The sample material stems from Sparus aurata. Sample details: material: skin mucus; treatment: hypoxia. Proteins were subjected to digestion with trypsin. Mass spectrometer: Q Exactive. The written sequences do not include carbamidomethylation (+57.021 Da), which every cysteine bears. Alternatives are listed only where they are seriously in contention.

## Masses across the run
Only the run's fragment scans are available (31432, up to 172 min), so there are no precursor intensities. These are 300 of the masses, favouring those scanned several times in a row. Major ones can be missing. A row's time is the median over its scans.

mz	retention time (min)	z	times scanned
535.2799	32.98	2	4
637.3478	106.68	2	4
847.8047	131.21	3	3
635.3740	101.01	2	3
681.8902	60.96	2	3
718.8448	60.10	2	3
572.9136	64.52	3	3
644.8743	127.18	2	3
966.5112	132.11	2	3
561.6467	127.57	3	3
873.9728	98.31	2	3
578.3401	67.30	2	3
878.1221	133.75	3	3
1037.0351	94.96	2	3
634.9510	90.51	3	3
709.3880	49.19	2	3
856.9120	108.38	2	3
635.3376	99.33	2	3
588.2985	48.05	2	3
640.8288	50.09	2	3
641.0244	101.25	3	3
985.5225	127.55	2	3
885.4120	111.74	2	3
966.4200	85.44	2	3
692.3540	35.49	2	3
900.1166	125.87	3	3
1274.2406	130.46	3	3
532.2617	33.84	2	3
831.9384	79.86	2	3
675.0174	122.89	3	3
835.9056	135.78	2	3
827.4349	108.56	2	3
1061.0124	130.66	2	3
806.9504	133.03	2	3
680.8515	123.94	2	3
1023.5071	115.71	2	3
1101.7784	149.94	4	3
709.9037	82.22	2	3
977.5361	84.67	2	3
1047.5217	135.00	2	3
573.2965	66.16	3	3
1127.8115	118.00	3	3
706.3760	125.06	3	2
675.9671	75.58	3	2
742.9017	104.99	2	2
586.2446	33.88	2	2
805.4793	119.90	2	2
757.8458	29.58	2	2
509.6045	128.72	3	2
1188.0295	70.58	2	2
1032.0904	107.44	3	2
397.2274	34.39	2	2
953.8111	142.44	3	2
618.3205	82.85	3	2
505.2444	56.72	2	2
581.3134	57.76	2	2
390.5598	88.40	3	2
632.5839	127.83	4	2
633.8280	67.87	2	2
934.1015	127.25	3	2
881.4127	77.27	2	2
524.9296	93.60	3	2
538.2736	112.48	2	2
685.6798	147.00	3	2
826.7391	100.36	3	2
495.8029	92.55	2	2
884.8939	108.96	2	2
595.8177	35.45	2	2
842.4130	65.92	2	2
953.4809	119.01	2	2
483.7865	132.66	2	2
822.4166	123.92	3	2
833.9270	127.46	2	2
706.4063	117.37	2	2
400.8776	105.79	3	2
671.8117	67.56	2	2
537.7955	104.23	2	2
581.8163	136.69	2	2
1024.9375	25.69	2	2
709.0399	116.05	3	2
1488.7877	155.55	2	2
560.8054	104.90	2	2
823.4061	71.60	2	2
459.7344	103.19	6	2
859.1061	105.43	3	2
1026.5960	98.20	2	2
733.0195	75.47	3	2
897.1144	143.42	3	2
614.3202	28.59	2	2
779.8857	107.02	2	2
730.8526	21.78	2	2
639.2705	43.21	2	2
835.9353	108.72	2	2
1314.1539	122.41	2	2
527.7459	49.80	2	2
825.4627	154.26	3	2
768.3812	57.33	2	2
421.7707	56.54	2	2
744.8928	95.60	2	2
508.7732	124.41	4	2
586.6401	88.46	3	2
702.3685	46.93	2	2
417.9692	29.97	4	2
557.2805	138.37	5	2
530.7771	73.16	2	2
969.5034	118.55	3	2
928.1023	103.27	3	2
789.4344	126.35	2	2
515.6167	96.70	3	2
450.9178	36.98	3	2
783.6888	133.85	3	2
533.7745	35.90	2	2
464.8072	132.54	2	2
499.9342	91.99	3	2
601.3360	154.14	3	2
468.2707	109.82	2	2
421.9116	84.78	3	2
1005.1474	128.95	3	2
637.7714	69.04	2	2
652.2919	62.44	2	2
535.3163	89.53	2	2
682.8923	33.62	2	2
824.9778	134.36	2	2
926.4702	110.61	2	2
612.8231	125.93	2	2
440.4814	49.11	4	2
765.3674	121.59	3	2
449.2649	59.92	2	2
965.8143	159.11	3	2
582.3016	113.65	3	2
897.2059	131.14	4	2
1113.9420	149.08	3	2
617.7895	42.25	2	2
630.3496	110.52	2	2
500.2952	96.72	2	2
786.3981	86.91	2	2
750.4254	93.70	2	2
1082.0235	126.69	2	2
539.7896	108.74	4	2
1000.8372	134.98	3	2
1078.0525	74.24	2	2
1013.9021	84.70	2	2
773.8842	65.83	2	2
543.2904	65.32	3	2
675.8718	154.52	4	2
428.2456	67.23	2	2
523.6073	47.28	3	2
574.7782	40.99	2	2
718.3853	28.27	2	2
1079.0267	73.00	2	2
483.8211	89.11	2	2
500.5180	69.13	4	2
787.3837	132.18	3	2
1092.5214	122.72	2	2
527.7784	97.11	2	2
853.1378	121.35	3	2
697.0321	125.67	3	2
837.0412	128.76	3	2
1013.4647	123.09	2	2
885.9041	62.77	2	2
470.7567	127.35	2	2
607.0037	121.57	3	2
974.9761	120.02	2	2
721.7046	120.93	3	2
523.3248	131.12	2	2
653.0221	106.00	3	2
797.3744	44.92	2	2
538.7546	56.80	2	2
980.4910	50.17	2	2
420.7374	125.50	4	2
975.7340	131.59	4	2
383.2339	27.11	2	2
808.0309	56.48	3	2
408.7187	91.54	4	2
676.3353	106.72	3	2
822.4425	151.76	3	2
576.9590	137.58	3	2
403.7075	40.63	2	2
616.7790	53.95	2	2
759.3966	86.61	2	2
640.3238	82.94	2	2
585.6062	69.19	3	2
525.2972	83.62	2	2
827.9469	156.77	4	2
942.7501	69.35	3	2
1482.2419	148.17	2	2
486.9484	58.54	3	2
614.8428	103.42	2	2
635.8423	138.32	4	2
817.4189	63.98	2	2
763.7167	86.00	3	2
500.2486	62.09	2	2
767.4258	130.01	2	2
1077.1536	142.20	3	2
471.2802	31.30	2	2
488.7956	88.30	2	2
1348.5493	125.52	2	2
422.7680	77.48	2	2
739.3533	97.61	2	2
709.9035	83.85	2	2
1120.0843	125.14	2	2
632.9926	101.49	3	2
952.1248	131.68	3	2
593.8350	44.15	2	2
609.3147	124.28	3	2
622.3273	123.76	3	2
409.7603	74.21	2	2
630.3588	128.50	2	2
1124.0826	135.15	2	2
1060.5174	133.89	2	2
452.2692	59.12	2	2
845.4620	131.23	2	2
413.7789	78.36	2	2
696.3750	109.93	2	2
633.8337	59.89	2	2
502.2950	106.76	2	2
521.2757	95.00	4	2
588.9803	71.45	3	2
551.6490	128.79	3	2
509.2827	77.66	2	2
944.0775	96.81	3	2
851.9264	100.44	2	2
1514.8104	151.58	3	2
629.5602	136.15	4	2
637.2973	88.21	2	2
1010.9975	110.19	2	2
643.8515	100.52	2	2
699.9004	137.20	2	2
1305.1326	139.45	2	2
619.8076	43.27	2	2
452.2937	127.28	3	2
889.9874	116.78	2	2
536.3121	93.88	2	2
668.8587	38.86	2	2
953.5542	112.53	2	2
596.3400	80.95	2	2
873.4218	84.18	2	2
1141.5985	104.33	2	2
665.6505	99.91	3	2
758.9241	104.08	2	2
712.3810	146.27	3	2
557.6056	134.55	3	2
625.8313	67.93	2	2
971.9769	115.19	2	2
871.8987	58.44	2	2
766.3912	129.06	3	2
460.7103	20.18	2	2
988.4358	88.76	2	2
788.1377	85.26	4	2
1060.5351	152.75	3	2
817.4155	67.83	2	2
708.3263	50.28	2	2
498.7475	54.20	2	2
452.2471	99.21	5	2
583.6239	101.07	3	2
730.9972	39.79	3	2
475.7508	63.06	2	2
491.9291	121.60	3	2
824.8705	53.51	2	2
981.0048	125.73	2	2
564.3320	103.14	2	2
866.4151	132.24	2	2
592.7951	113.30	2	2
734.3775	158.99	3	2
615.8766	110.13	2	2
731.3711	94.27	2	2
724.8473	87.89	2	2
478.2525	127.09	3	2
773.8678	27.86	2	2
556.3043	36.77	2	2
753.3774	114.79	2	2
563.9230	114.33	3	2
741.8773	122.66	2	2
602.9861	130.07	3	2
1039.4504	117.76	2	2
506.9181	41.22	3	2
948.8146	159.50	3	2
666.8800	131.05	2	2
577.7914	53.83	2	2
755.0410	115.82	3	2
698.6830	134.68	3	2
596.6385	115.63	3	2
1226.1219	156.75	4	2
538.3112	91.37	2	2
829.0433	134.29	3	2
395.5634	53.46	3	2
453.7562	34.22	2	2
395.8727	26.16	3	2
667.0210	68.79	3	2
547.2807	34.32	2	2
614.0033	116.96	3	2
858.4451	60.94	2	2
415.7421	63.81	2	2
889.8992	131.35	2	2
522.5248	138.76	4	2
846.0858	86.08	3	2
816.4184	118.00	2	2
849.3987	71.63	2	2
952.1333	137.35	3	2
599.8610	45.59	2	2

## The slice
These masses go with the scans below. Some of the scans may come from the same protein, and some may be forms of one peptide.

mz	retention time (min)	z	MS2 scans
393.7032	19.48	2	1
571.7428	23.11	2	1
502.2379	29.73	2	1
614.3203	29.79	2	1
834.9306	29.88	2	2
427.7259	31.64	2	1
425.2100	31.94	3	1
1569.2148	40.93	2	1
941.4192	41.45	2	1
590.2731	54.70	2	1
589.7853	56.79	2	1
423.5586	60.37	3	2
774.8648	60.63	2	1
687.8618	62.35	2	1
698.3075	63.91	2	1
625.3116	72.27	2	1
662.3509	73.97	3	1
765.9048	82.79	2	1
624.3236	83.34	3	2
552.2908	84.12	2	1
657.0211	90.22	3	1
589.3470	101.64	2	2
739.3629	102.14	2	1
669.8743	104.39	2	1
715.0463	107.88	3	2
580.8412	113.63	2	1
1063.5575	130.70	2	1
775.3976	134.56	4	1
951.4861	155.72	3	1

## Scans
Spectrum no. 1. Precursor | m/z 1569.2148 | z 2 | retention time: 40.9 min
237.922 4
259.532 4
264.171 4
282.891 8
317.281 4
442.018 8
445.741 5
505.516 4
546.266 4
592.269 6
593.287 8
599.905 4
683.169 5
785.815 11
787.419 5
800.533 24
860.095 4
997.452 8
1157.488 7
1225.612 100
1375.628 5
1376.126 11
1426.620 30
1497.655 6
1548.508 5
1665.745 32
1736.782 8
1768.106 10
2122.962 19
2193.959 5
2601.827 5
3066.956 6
Call: TASQPSPTSSAPSTTAPAAPTASSSSSETSTER (0.90)
Assignments:
y5 593.29
b11-H2O 997.45
y11 1157.49
y29 2+ 1375.63
y29 2+ iso1 1376.13
y14 1426.62
y15 1497.66
y17 1665.75
y18 1736.78
y22 2122.96

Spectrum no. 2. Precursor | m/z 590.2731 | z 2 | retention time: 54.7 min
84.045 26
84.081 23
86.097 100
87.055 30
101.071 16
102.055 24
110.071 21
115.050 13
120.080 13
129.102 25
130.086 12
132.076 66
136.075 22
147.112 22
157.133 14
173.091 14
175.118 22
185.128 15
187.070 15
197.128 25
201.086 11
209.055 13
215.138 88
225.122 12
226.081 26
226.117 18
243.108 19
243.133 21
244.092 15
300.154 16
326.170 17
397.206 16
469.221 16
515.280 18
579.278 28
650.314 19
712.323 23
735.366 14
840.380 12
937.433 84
Call: NQPQFQMMR (0.99)
Assignments:
immonium Q-NH3 84.05
a1 87.06
immonium Q 101.07
immonium F 120.08
y1 175.12
b2-NH3 226.08
b2 243.11
y7 2+ 469.22
y5 712.32
y6 840.38
y7 937.43

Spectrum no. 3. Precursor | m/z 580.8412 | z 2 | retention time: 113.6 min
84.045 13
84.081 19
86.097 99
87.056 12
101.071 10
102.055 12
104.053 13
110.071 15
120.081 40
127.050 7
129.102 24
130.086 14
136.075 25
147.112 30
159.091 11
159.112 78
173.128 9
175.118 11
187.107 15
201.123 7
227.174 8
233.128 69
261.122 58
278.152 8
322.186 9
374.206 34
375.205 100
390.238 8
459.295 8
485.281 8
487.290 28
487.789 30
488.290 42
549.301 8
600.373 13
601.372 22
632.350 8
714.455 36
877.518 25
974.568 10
Call: SVPYIIIPMK (0.99)
Assignments:
immonium K-NH3 84.08
immonium L/I 86.10
immonium M 104.05
y1-H2O 129.10
y1-NH3 130.09
immonium Y 136.08
y1 147.11
a2 159.11
b2 187.11
II internal 227.17
y2-NH3 261.12
y2 278.15
PYI internal 374.21
y3 375.21
YII internal 390.24
PYII internal 487.29
y8 2+ 487.79
y4 488.29
PYIII internal 600.37
y5 601.37
y6 714.46
y7 877.52
y8 974.57

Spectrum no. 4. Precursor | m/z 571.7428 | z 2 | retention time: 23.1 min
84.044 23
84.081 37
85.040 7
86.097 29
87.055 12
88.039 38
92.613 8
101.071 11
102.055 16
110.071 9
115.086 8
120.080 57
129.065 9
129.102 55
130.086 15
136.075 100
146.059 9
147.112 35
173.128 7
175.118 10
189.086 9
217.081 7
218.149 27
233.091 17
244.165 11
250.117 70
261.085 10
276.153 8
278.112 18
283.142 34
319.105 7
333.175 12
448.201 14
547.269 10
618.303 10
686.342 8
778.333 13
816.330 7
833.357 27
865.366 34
Call: NYSCAVDDAK (0.99)
Assignments:
immonium K-NH3 84.08
a1 87.06
immonium D 88.04
y1-H2O 129.10
y1-NH3 130.09
immonium Y 136.08
y1 147.11
y2 218.15
a2 250.12
b2-NH3 261.09
b2 278.11
SCA internal 319.11
y3 333.18
y4 448.20
y5 547.27
y6 618.30
y7 778.33
y8 865.37

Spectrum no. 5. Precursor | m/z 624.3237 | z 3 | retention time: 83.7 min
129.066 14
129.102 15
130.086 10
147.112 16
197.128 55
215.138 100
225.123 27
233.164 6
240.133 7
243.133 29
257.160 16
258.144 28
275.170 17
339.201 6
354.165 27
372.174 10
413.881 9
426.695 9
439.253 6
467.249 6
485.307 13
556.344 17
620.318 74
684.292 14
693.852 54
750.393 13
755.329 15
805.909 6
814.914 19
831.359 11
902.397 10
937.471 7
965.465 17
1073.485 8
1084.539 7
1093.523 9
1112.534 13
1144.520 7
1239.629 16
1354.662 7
Call: EIEIFPAERDDAPIQK (0.99)
Assignments:
y1-H2O 129.10
y1-NH3 130.09
y1 147.11
a2 215.14
b2-H2O 225.12
b2 243.13
y2-H2O 257.16
y2-NH3 258.14
y2 275.17
PIQ internal 339.20
b3-H2O 354.17
b3 372.17
b4-H2O 467.25
y4 485.31
y5 556.34
y11 2+ 620.32
PAERDD internal 684.29
y12 2+ 693.85
y13 2+ 750.39
y14-H2O 2+ 805.91
y14 2+ 814.91
y11 1239.63

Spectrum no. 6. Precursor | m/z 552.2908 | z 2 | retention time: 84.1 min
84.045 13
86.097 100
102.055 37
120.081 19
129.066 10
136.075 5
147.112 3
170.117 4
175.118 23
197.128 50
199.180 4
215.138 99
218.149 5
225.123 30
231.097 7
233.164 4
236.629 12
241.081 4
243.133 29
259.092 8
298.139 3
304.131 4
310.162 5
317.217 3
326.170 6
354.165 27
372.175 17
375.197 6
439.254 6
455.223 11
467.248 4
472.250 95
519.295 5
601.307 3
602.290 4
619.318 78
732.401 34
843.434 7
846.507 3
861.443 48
Against scan 5, the neutral mass is about 767.38 Da lighter. Recurring here: that scan's b2 and b3. Shifted by that mass, divided by the ion's charge: scan 5's y11 to 472.25 (y4 here), y11 2+ to 236.63 (y4 2+ here), y12 2+ to 310.16 (y5 2+ here).
Call: EIEIFPAER (0.99)
Assignments:
immonium E-H2O 84.05
immonium L/I 86.10
a1 102.06
immonium F 120.08
y1 175.12
a2 215.14
b2-H2O 225.12
y4 2+ 236.63
b2 243.13
PAE internal 298.14
y5 2+ 310.16
b3-H2O 354.17
b3 372.18
y3 375.20
y4-NH3 455.22
b4-H2O 467.25
y4 472.25
y5-H2O 601.31
y5-NH3 602.29
y5 619.32
y6 732.40
y7-H2O 843.43
y7 861.44

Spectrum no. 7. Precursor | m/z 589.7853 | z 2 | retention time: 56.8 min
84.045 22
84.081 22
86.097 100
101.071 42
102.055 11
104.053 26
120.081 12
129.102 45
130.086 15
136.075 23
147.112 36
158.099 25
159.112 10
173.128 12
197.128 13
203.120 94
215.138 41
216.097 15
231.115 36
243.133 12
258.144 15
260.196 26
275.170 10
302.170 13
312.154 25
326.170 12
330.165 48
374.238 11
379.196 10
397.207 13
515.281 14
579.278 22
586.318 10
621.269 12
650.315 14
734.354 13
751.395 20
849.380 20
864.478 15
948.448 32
Call: MVVDLSEEEK (0.99)
Assignments:
immonium E-H2O 84.05
immonium K-NH3 84.08
immonium L/I 86.10
immonium E 102.06
immonium M 104.05
y1-H2O 129.10
y1-NH3 130.09
y1 147.11
a2 203.12
b2 231.12
y2-H2O 258.14
LSE-H2O internal 312.15
LSE internal 330.17
y5 621.27
y6 734.35
y7 849.38
y8 948.45

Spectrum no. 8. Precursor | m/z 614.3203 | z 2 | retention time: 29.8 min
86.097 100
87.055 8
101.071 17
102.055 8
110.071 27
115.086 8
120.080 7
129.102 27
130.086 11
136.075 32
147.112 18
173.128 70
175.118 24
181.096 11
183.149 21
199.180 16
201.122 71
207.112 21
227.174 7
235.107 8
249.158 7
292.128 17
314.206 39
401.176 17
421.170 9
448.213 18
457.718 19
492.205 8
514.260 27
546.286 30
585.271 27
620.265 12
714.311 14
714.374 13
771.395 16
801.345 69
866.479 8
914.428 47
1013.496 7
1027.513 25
Call: SIIISEHGTDR (0.99)
Assignments:
immonium L/I 86.10
immonium E 102.06
immonium H 110.07
a2 173.13
y1 175.12
II-CO internal 199.18
b2 201.12
II internal 227.17
b3 314.21
y7 2+ 401.18
y4 448.21
y8 2+ 457.72
y9 2+ 514.26
y5 585.27
y6 714.31
y7 801.35
y8 914.43
y9 1027.51
Probable second peptide in the scan: YQEAQPINQGPAPSSQK, charge 3, m/z 614.97; its peaks: y1 147.11, b2 292.13, b3 421.17, b4 492.21, y5 546.29, b5 620.27, y7 714.37, y8 771.40, y10 1013.50

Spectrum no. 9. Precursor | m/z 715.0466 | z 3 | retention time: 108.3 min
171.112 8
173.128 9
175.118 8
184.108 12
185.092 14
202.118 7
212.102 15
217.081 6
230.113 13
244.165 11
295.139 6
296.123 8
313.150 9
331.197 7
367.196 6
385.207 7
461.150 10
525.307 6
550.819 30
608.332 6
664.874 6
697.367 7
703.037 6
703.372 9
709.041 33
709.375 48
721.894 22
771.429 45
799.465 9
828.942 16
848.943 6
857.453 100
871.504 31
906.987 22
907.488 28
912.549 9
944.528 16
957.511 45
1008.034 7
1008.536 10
Call: QTTVGDVNIDRPGIFNIAGR (0.99)
Assignments:
GI internal 171.11
y1 175.12
a2 202.12
b2-H2O 212.10
b2 230.11
b3-H2O 313.15
y10 2+ 550.82
y11 2+ 608.33
y12 2+ 664.87
precursor-H2O 3+ 709.04
precursor-NH3 3+ 709.38
y13 2+ 721.89
y14 2+ 771.43
y15 2+ 828.94
y16-NH3 2+ 848.94
y16 2+ 857.45
y17 2+ 906.99
y17 2+ iso1 907.49
y9 944.53
y18 2+ 957.51
y19 2+ 1008.03
y19 2+ iso1 1008.54

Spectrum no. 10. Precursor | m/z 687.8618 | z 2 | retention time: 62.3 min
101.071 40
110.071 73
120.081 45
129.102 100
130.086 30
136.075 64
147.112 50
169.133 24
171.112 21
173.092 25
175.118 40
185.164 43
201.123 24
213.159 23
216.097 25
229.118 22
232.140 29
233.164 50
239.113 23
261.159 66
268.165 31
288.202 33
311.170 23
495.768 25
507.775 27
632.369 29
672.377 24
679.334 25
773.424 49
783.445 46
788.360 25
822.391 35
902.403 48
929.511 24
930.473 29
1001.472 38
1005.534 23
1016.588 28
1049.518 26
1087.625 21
Call: FLIVNAQQNDGR (0.99)
Assignments:
immonium Q 101.07
immonium F 120.08
y1 175.12
y2 232.14
a2 233.16
b2 261.16
y7 788.36
y8 902.40
y9 1001.47

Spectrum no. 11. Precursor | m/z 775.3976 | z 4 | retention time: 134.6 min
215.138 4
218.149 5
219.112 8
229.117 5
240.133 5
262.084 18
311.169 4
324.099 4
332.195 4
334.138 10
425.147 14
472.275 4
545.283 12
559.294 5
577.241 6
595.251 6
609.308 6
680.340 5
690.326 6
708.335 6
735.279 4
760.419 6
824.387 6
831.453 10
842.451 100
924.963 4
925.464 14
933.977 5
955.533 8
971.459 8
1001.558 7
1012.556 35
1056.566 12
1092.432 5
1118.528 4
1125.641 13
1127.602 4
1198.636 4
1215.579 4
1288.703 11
Call: AFLADPSAFAVAAPAAAAESAAAPAAAAAKEEAK (0.60)
Assignments:
y2 218.15
b2 219.11
b3 332.20
y21-H2O 2+ 924.96
y21-NH3 2+ 925.46
y21 2+ 933.98
y11 1056.57
y12 1127.60
y13 1198.64

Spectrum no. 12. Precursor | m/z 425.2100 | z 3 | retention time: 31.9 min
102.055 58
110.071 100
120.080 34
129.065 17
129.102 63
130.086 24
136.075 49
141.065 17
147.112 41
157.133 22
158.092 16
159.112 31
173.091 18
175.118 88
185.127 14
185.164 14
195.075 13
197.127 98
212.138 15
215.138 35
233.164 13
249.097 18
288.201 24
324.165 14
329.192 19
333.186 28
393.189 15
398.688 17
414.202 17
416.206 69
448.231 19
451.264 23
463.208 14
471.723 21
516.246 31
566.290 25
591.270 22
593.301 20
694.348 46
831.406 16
Call: ELAEHQDYIR (0.99)
Assignments:
a1 102.06
immonium H 110.07
immonium Y 136.08
LA-CO internal 157.13
y1-NH3 158.09
y1 175.12
LA internal 185.13
a2 215.14
y2 288.20
y6 2+ 416.21
y3 451.26
y7-H2O 2+ 471.72
y8 2+ 516.25
y4 566.29
y5 694.35
y6 831.41

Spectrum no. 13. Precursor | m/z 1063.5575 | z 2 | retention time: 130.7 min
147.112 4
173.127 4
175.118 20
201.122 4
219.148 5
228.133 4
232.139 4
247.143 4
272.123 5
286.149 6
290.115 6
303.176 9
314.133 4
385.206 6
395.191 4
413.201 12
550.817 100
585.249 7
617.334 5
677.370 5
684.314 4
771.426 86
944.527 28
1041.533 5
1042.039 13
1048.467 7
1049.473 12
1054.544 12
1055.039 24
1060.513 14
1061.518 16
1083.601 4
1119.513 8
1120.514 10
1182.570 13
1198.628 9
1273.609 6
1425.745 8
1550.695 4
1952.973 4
Against scan 9, the neutral mass is about 17.02 Da lighter. Recurring here: that scan's y1, y9, y10 2+ and y14 2+.
Call: [Gln->pyro-Glu]-QTTVGDVNIDRPGIFNIAGR (0.99)
Assignments:
TV-CO internal 173.13
y1 175.12
TV internal 201.12
NI internal 228.13
y2 232.14
VGD internal 272.12
y3-NH3 286.15
y3 303.18
b3 314.13
a4 385.21
b4-H2O 395.19
b4 413.20
y10 2+ 550.82
b6 585.25
y6 677.37
b7 684.31
y14 2+ 771.43
y9 944.53
precursor-H2O 2+ 1054.54
precursor-NH3 2+ 1055.04
y10-NH3 1083.60
b11 1182.57
y11-NH3 1198.63
y13-NH3 1425.75

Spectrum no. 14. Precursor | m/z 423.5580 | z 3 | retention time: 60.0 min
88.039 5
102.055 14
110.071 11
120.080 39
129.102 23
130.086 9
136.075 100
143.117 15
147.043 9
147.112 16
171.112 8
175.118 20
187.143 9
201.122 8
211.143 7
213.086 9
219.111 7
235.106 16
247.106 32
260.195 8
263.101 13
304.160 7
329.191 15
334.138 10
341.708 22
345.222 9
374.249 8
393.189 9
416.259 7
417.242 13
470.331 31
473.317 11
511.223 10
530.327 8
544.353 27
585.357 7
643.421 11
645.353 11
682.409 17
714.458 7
Call: EYDFAVAVARK (0.99)
Assignments:
immonium D 88.04
a1 102.06
immonium F 120.08
y1-H2O 129.10
y1-NH3 130.09
immonium Y 136.08
y1 147.11
DFA internal 334.14
y3 374.25
y4 473.32
y5 544.35
y6 643.42
y7 714.46

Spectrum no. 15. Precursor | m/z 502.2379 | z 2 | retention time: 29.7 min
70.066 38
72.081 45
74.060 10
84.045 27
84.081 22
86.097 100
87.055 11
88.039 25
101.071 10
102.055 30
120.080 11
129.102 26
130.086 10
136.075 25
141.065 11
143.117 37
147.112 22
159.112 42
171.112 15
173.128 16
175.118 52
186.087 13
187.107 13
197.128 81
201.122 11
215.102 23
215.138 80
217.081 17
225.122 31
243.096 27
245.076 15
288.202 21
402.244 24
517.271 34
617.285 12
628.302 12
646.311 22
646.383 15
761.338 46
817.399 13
Call: ELDEDNIR (0.99)
Assignments:
immonium E-H2O 84.05
immonium L/I 86.10
immonium N 87.06
immonium D 88.04
a1 102.06
y1 175.12
a2 215.14
DE-CO internal 217.08
b2-H2O 225.12
DE internal 245.08
y2 288.20
y3 402.24
y4 517.27
y5-H2O 628.30
y5 646.31
y6 761.34

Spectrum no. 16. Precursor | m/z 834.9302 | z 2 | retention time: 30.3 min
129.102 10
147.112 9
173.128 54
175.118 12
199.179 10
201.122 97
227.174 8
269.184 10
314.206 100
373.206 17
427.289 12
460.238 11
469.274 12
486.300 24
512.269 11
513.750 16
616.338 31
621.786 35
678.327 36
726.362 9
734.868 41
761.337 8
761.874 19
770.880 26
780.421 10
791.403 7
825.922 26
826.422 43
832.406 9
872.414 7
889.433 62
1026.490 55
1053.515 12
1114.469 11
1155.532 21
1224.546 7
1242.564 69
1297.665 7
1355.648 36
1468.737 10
Relative to scan 8, this peptide measures about 441.22 Da heavier. The peaks in common include that scan's b2 and b3. Shifted by that mass: scan 8's y1 to 616.34 (y5 here), y4 to 889.43 (y8 here), y5 to 1026.49 (y9 here), y6 to 1155.53 (y10 here), y7 to 1242.56 (y11 here).
Call: SIIISEHGTDRSPEK (0.99)
Assignments:
y1-H2O 129.10
y1 147.11
a2 173.13
II-CO internal 199.18
b2 201.12
II internal 227.17
b3 314.21
y3 373.21
b4 427.29
y4 460.24
y9 2+ 513.75
y5 616.34
y11 2+ 621.79
y12 2+ 678.33
y13-NH3 2+ 726.36
y13 2+ 734.87
b14 2+ 761.87
b7 780.42
precursor-H2O 2+ 825.92
precursor-H2O 2+ iso1 826.42
y7 832.41
y8 889.43
y9 1026.49
b10 1053.52
y10 1155.53
y11-H2O 1224.55
y11 1242.56
y12 1355.65
y13 1468.74

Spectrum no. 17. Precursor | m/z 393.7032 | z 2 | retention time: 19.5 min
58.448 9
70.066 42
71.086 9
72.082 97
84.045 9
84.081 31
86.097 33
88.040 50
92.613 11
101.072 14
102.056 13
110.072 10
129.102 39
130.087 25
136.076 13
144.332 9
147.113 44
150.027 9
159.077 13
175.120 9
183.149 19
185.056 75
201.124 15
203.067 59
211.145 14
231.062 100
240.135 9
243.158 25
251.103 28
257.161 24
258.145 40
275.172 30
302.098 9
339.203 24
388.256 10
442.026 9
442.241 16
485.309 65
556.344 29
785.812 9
Relative to scan 5, this peptide measures about 1084.56 Da lighter. Recurring here: scan 5's y1, y2, y4 and y5.
Call: DDAPIQK (0.99)
Assignments:
immonium P 70.07
immonium Q-NH3 84.05
immonium K-NH3 84.08
immonium L/I 86.10
a1 88.04
immonium Q 101.07
y1-H2O 129.10
y1-NH3 130.09
y1 147.11
PI-CO internal 183.15
a2 203.07
PI internal 211.15
b2 231.06
y4 2+ 243.16
y2-H2O 257.16
y2-NH3 258.15
y2 275.17
b3 302.10
PIQ internal 339.20
y3 388.26
y4 485.31
y5 556.34

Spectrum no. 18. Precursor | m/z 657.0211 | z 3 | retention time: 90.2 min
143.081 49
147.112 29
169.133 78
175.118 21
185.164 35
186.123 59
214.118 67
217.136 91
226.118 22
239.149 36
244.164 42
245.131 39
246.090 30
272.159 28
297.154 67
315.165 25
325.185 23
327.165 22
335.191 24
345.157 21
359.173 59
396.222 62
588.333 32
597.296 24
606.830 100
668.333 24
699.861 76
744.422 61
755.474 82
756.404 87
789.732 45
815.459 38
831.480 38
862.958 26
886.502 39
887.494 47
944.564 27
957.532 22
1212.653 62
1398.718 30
Call: IMNVIGEPIDERGPISTK (0.90)
Assignments:
y1 147.11
a2 217.14
b2 245.13
y3 335.19
MNV internal 345.16
b3 359.17
y11 2+ 606.83
PIDERG internal 668.33
y13 2+ 699.86
y14 2+ 756.40
y16 2+ 862.96
y8 887.49
y11 1212.65
y13 1398.72

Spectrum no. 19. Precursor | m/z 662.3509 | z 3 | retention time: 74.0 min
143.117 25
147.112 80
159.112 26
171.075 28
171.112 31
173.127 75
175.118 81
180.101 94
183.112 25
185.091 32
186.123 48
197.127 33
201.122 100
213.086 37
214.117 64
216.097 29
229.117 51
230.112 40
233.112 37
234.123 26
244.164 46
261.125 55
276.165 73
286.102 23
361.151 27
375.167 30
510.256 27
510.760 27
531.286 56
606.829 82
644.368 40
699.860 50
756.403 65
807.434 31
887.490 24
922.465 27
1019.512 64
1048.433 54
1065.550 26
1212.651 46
Relative to scan 18, the neutral mass is about 15.99 Da heavier. The peaks in common include that scan's y1, y8, y11, y11 2+, y13 2+ and y14 2+. Moved by the same mass: scan 18's b2 to 261.13, b3 to 375.17.
Call: IM[Oxidation]NVIGEPIDERGPISTK (0.90)
Assignments:
y1 147.11
b2-CH4SO 197.13
b2 261.13
M[Oxidation]NV internal 361.15
b3 375.17
y11 2+ 606.83
y13 2+ 699.86
y14 2+ 756.40
y8 887.49
y11 1212.65

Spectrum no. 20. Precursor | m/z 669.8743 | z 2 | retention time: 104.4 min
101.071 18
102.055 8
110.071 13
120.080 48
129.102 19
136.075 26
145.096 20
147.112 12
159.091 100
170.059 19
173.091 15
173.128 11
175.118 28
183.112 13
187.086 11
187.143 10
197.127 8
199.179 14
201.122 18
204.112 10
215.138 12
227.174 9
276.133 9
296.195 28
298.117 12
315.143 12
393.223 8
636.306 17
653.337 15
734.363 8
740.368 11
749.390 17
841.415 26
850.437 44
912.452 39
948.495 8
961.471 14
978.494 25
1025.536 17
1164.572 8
Call: VTLLATSPAYFR (0.99)
Assignments:
immonium F 120.08
immonium Y 136.08
a2 173.13
y1 175.12
b2-H2O 183.11
b2 201.12
b3-H2O 296.20
y5-NH3 636.31
y5 653.34
y6 740.37
y7 841.42
y8 912.45
y9 1025.54
Probable second peptide in the scan: TAWQTLNEFAR, charge 2, m/z 668.83; its peaks: b2 173.09, y3 393.22, y6 749.39, y7 850.44, y8 978.49, y9 1164.57

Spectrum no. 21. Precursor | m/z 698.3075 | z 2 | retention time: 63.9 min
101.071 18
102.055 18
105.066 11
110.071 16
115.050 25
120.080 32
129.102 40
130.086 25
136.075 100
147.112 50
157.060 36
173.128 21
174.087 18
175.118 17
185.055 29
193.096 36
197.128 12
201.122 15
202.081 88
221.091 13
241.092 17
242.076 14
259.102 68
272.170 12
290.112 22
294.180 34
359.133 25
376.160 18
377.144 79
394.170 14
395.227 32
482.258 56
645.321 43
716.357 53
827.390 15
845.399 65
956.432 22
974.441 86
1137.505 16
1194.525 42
Call: SNGYEEAYSTFK (0.99)
Assignments:
immonium E 102.06
immonium F 120.08
y1-H2O 129.10
y1-NH3 130.09
immonium Y 136.08
y1 147.11
a2 174.09
b2-NH3 185.06
GY-CO internal 193.10
b2 202.08
GY internal 221.09
b3-H2O 241.09
b3-NH3 242.08
b3 259.10
y2 294.18
y3 395.23
y4 482.26
y5 645.32
y6 716.36
y7-H2O 827.39
y7 845.40
y8-H2O 956.43
y8 974.44
y9 1137.51
y10 1194.53

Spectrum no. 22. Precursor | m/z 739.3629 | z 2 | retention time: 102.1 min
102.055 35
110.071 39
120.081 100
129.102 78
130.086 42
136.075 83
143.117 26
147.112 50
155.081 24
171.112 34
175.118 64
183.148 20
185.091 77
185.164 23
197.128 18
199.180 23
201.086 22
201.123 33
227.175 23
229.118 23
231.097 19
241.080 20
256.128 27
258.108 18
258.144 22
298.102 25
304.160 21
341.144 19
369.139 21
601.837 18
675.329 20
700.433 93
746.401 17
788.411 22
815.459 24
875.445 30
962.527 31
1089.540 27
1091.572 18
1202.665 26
Call: VASMDVELTVEER (0.99)
Assignments:
immonium E 102.06
a2 143.12
b2 171.11
y1 175.12
b3 258.14
y2 304.16
y6 746.40
y7 875.45
y9 1089.54

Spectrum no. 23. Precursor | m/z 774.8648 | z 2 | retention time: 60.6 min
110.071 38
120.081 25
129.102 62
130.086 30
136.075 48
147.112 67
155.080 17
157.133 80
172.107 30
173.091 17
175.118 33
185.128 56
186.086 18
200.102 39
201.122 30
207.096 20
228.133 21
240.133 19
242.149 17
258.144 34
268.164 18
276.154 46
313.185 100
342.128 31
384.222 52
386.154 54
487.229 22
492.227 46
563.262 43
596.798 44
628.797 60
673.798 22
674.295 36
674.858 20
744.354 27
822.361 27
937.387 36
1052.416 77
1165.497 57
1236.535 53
Call: ALQALDDCVASEEK (0.99)
Assignments:
y1-H2O 129.10
y1-NH3 130.09
y1 147.11
a2 157.13
QA-CO internal 172.11
b2 185.13
QA internal 200.10
LQ internal 242.15
y2-H2O 258.14
y2 276.15
b3 313.19
b4 384.22
y4 492.23
y5 563.26
y12-H2O 2+ 673.80
y12-H2O 2+ iso1 674.30
y7 822.36
y8 937.39
y9 1052.42
y10 1165.50
y11 1236.54

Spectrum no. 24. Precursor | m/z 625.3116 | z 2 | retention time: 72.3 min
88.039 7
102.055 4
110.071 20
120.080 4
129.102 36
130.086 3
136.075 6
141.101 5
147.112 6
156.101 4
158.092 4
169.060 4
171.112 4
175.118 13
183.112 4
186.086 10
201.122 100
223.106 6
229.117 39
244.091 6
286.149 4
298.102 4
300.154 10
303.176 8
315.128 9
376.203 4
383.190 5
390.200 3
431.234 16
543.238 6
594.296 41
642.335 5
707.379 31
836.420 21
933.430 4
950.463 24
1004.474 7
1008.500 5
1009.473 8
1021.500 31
Call: AASPSYIQEQR (0.75)
Assignments:
immonium E 102.06
immonium Y 136.08
y1-NH3 158.09
y1 175.12
y2-NH3 286.15
y2 303.18
y6 836.42

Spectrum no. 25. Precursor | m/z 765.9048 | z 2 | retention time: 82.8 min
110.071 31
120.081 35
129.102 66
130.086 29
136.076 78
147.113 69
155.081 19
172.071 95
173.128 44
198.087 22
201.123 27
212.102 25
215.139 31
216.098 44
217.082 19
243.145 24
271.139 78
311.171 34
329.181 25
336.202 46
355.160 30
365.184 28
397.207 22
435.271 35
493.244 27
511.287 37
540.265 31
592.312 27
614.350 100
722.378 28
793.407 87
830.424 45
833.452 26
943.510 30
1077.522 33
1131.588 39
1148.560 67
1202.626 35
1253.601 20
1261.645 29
Call: NTLAGEESQVELLK (0.90)
Assignments:
y1-H2O 129.10
y1-NH3 130.09
y1 147.11
b2-H2O 198.09
b2 216.10
b3-H2O 311.17
b3 329.18
y10 1131.59
y11 1202.63
b12-H2O 1253.60
Probable second peptide in the scan: VVHVVTSEMDNYEPGVYTEK, charge 3, m/z 766.03; its peaks: b3 336.20, b4 435.27, y4 540.27, y7 793.41

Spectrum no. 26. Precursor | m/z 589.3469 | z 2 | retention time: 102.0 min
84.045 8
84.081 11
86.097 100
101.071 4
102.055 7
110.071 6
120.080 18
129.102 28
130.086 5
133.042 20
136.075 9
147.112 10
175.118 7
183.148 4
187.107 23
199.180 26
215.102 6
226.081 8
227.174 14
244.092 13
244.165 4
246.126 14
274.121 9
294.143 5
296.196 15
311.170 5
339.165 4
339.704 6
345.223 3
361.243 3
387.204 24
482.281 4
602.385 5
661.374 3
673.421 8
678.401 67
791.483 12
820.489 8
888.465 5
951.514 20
Call: ILCIPVHGLR (0.99)
Assignments:
immonium L/I 86.10
immonium H 110.07
immonium C(cam) 133.04
y1 175.12
a2 199.18
b2 227.17
LC-CO internal 246.13
LC internal 274.12
y6 2+ 339.70
y3 345.22
b3 387.20
y4 482.28
y6-NH3 661.37
y6 678.40
y7 791.48
y8 951.51

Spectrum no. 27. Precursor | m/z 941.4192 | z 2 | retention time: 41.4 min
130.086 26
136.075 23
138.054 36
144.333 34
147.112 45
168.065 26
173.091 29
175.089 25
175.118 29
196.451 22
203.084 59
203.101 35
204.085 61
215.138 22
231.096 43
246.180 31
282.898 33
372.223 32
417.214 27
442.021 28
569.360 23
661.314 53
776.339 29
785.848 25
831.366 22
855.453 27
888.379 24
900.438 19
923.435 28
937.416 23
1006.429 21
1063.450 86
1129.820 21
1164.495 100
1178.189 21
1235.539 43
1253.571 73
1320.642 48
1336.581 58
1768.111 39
Call: AMLTETATGTEDGQEEAK (0.99)
Assignments:
y1-NH3 130.09
y1 147.11
TA internal 173.09
a2 175.09
b2 203.08
TE-CO internal 203.10
LT internal 215.14
TE internal 231.10
b4 417.21
y6 661.31
y7 776.34
y16-H2O 2+ 831.37
y9 1006.43
y10 1063.45
y11 1164.50
y12 1235.54
y13 1336.58

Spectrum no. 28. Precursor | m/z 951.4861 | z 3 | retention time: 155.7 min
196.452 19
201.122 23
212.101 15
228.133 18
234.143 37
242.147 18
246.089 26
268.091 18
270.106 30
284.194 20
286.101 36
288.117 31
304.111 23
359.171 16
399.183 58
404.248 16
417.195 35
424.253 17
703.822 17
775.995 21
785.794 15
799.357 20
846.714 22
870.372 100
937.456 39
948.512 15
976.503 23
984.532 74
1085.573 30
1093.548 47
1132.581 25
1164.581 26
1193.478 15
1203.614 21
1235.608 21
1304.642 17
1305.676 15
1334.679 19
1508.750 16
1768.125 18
Call: DATMSILDIGLLTGFTANTDDLNLLSK (0.60)
Assignments:
y2 234.14
b3-H2O 270.11
b3 288.12
y10 1132.58
y11 1203.61
y14 1508.75

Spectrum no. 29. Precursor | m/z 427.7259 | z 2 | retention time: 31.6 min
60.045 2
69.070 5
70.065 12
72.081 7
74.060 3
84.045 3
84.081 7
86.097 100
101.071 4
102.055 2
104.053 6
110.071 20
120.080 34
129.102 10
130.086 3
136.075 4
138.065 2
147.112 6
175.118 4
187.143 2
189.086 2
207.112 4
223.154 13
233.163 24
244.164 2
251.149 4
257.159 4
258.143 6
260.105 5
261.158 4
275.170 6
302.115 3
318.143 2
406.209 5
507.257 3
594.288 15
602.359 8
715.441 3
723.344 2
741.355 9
Call: IFSTMQK (0.99)
Assignments:
immonium S 60.05
immonium T 74.06
immonium Q-NH3 84.05
immonium K-NH3 84.08
immonium L/I 86.10
immonium Q 101.07
immonium M 104.05
immonium F 120.08
y1-H2O 129.10
y1-NH3 130.09
y1 147.11
ST internal 189.09
a2 233.16
y2-H2O 257.16
y2-NH3 258.14
MQ internal 260.11
b2 261.16
y2 275.17
y3 406.21
y4 507.26
y5 594.29
y6-H2O 723.34
y6 741.36

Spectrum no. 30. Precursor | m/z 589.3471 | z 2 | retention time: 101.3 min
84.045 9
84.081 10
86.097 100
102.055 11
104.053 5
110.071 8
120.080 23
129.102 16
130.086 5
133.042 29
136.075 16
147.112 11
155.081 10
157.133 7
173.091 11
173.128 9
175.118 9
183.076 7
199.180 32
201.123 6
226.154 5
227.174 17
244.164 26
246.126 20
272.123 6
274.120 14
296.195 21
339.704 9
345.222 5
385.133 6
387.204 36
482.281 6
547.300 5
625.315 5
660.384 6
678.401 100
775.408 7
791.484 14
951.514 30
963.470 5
Same precursor as scan 26. Recurring here: that scan's b3, y1, y3, y4, y6, y6 2+, y7 and y8.
Call: ILCIPVHGLR (0.99)
Assignments:
immonium L/I 86.10
immonium H 110.07
immonium C(cam) 133.04
y1 175.12
a2 199.18
b2 227.17
LC-CO internal 246.13
LC internal 274.12
y6 2+ 339.70
y3 345.22
b3 387.20
y4 482.28
y6 678.40
y7 791.48
y8 951.51

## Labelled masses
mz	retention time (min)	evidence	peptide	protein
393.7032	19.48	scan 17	DDAPIQK	Inositol-1-monophosphatase (A0A671WGG2)
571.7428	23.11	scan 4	NYSCAVDDAK	SUGT1
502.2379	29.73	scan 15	ELDEDNIR	COTL1
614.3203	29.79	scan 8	SIIISEHGTDR	Inositol-1-monophosphatase (A0A671WGG2)
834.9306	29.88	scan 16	SIIISEHGTDRSPEK	Inositol-1-monophosphatase (A0A671WGG2)
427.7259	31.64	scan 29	IFSTMQK	Inositol-1-monophosphatase (A0A671WGG2)
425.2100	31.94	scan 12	ELAEHQDYIR	DPP7
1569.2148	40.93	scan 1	TASQPSPTSSAPSTTAPAAPTASSSSSETSTER	RAD23B
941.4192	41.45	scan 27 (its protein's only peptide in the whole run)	AMLTETATGTEDGQEEAK	MRPS16 (rests on one peptide)
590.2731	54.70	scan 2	NQPQFQMMR	RAD23B
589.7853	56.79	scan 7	MVVDLSEEEK	SUGT1
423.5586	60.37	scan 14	EYDFAVAVARK	Inositol-1-monophosphatase (A0A671WGG2)
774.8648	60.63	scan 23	ALQALDDCVASEEK	SYNE3
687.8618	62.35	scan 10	FLIVNAQQNDGR	Complement C3-like (A0A671YCL8)
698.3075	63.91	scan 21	SNGYEEAYSTFK	pafah1b1
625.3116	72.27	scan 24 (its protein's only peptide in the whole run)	AASPSYIQEQR (uncertain)	KRI1, if the peptide is right (rests on one peptide)
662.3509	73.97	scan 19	IM[Oxidation]NVIGEPIDERGPISTK	ATP5F1B
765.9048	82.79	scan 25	NTLAGEESQVELLK	SYNE3
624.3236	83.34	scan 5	EIEIFPAERDDAPIQK	Inositol-1-monophosphatase (A0A671WGG2)
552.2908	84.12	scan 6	EIEIFPAER	Inositol-1-monophosphatase (A0A671WGG2)
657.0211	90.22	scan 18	IMNVIGEPIDERGPISTK	ATP5F1B
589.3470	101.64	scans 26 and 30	ILCIPVHGLR	Inositol-1-monophosphatase (A0A671WGG2)
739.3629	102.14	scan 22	VASMDVELTVEER	14-3-3 protein epsilon (A0A671W001)
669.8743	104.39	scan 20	VTLLATSPAYFR	SPON1
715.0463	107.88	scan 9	QTTVGDVNIDRPGIFNIAGR	Diazepam binding inhibitor, acyl-CoA binding protein (A0A671YYQ8)
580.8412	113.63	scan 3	SVPYIIIPMK	Complement C3-like (A0A671YCL8)
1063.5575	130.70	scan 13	[Gln->pyro-Glu]-QTTVGDVNIDRPGIFNIAGR	Diazepam binding inhibitor, acyl-CoA binding protein (A0A671YYQ8)
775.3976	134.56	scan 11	AFLADPSAFAVAAPAAAAESAAAPAAAAAKEEAK (uncertain)	RPLP0, if the peptide is right
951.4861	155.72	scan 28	DATMSILDIGLLTGFTANTDDLNLLSK (uncertain)	Complement C3-like (A0A671YCL8), if the peptide is right

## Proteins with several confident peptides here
- Scans 1 and 2: 2 peptides of UV excision repair protein RAD23 (RAD23B, A0A671VE17). These scans cover residues 79-111 and 247-255 of its 378 residues.
- Scans 3 and 10: 2 peptides of Complement C3-like (LOC115576905, A0A671YCL8). These scans cover residues 890-899 and 1101-1112 of its 1658 residues. Scan 28 may belong here too.
- Scans 4 and 7: 2 peptides of SGT1 homolog, MIS12 kinetochore complex assembly cochaperone (SUGT1, A0A671WQ40). These scans cover residues 49-58 and 248-257 of its 323 residues.
- Scans 5, 6, 8, 14, 16, 17, 26, 29 and 30: 8 peptides of Inositol-1-monophosphatase (LOC115570187, A0A671WGG2). These scans cover residues 9-19, 160-174, 178-194 and 268-283 of its 284 residues.
- Scans 23 and 25: 2 peptides of Spectrin repeat containing, nuclear envelope family member 3 (SYNE3, A0A671XAG0). These scans cover residues 259-272 and 385-398 of its 1033 residues.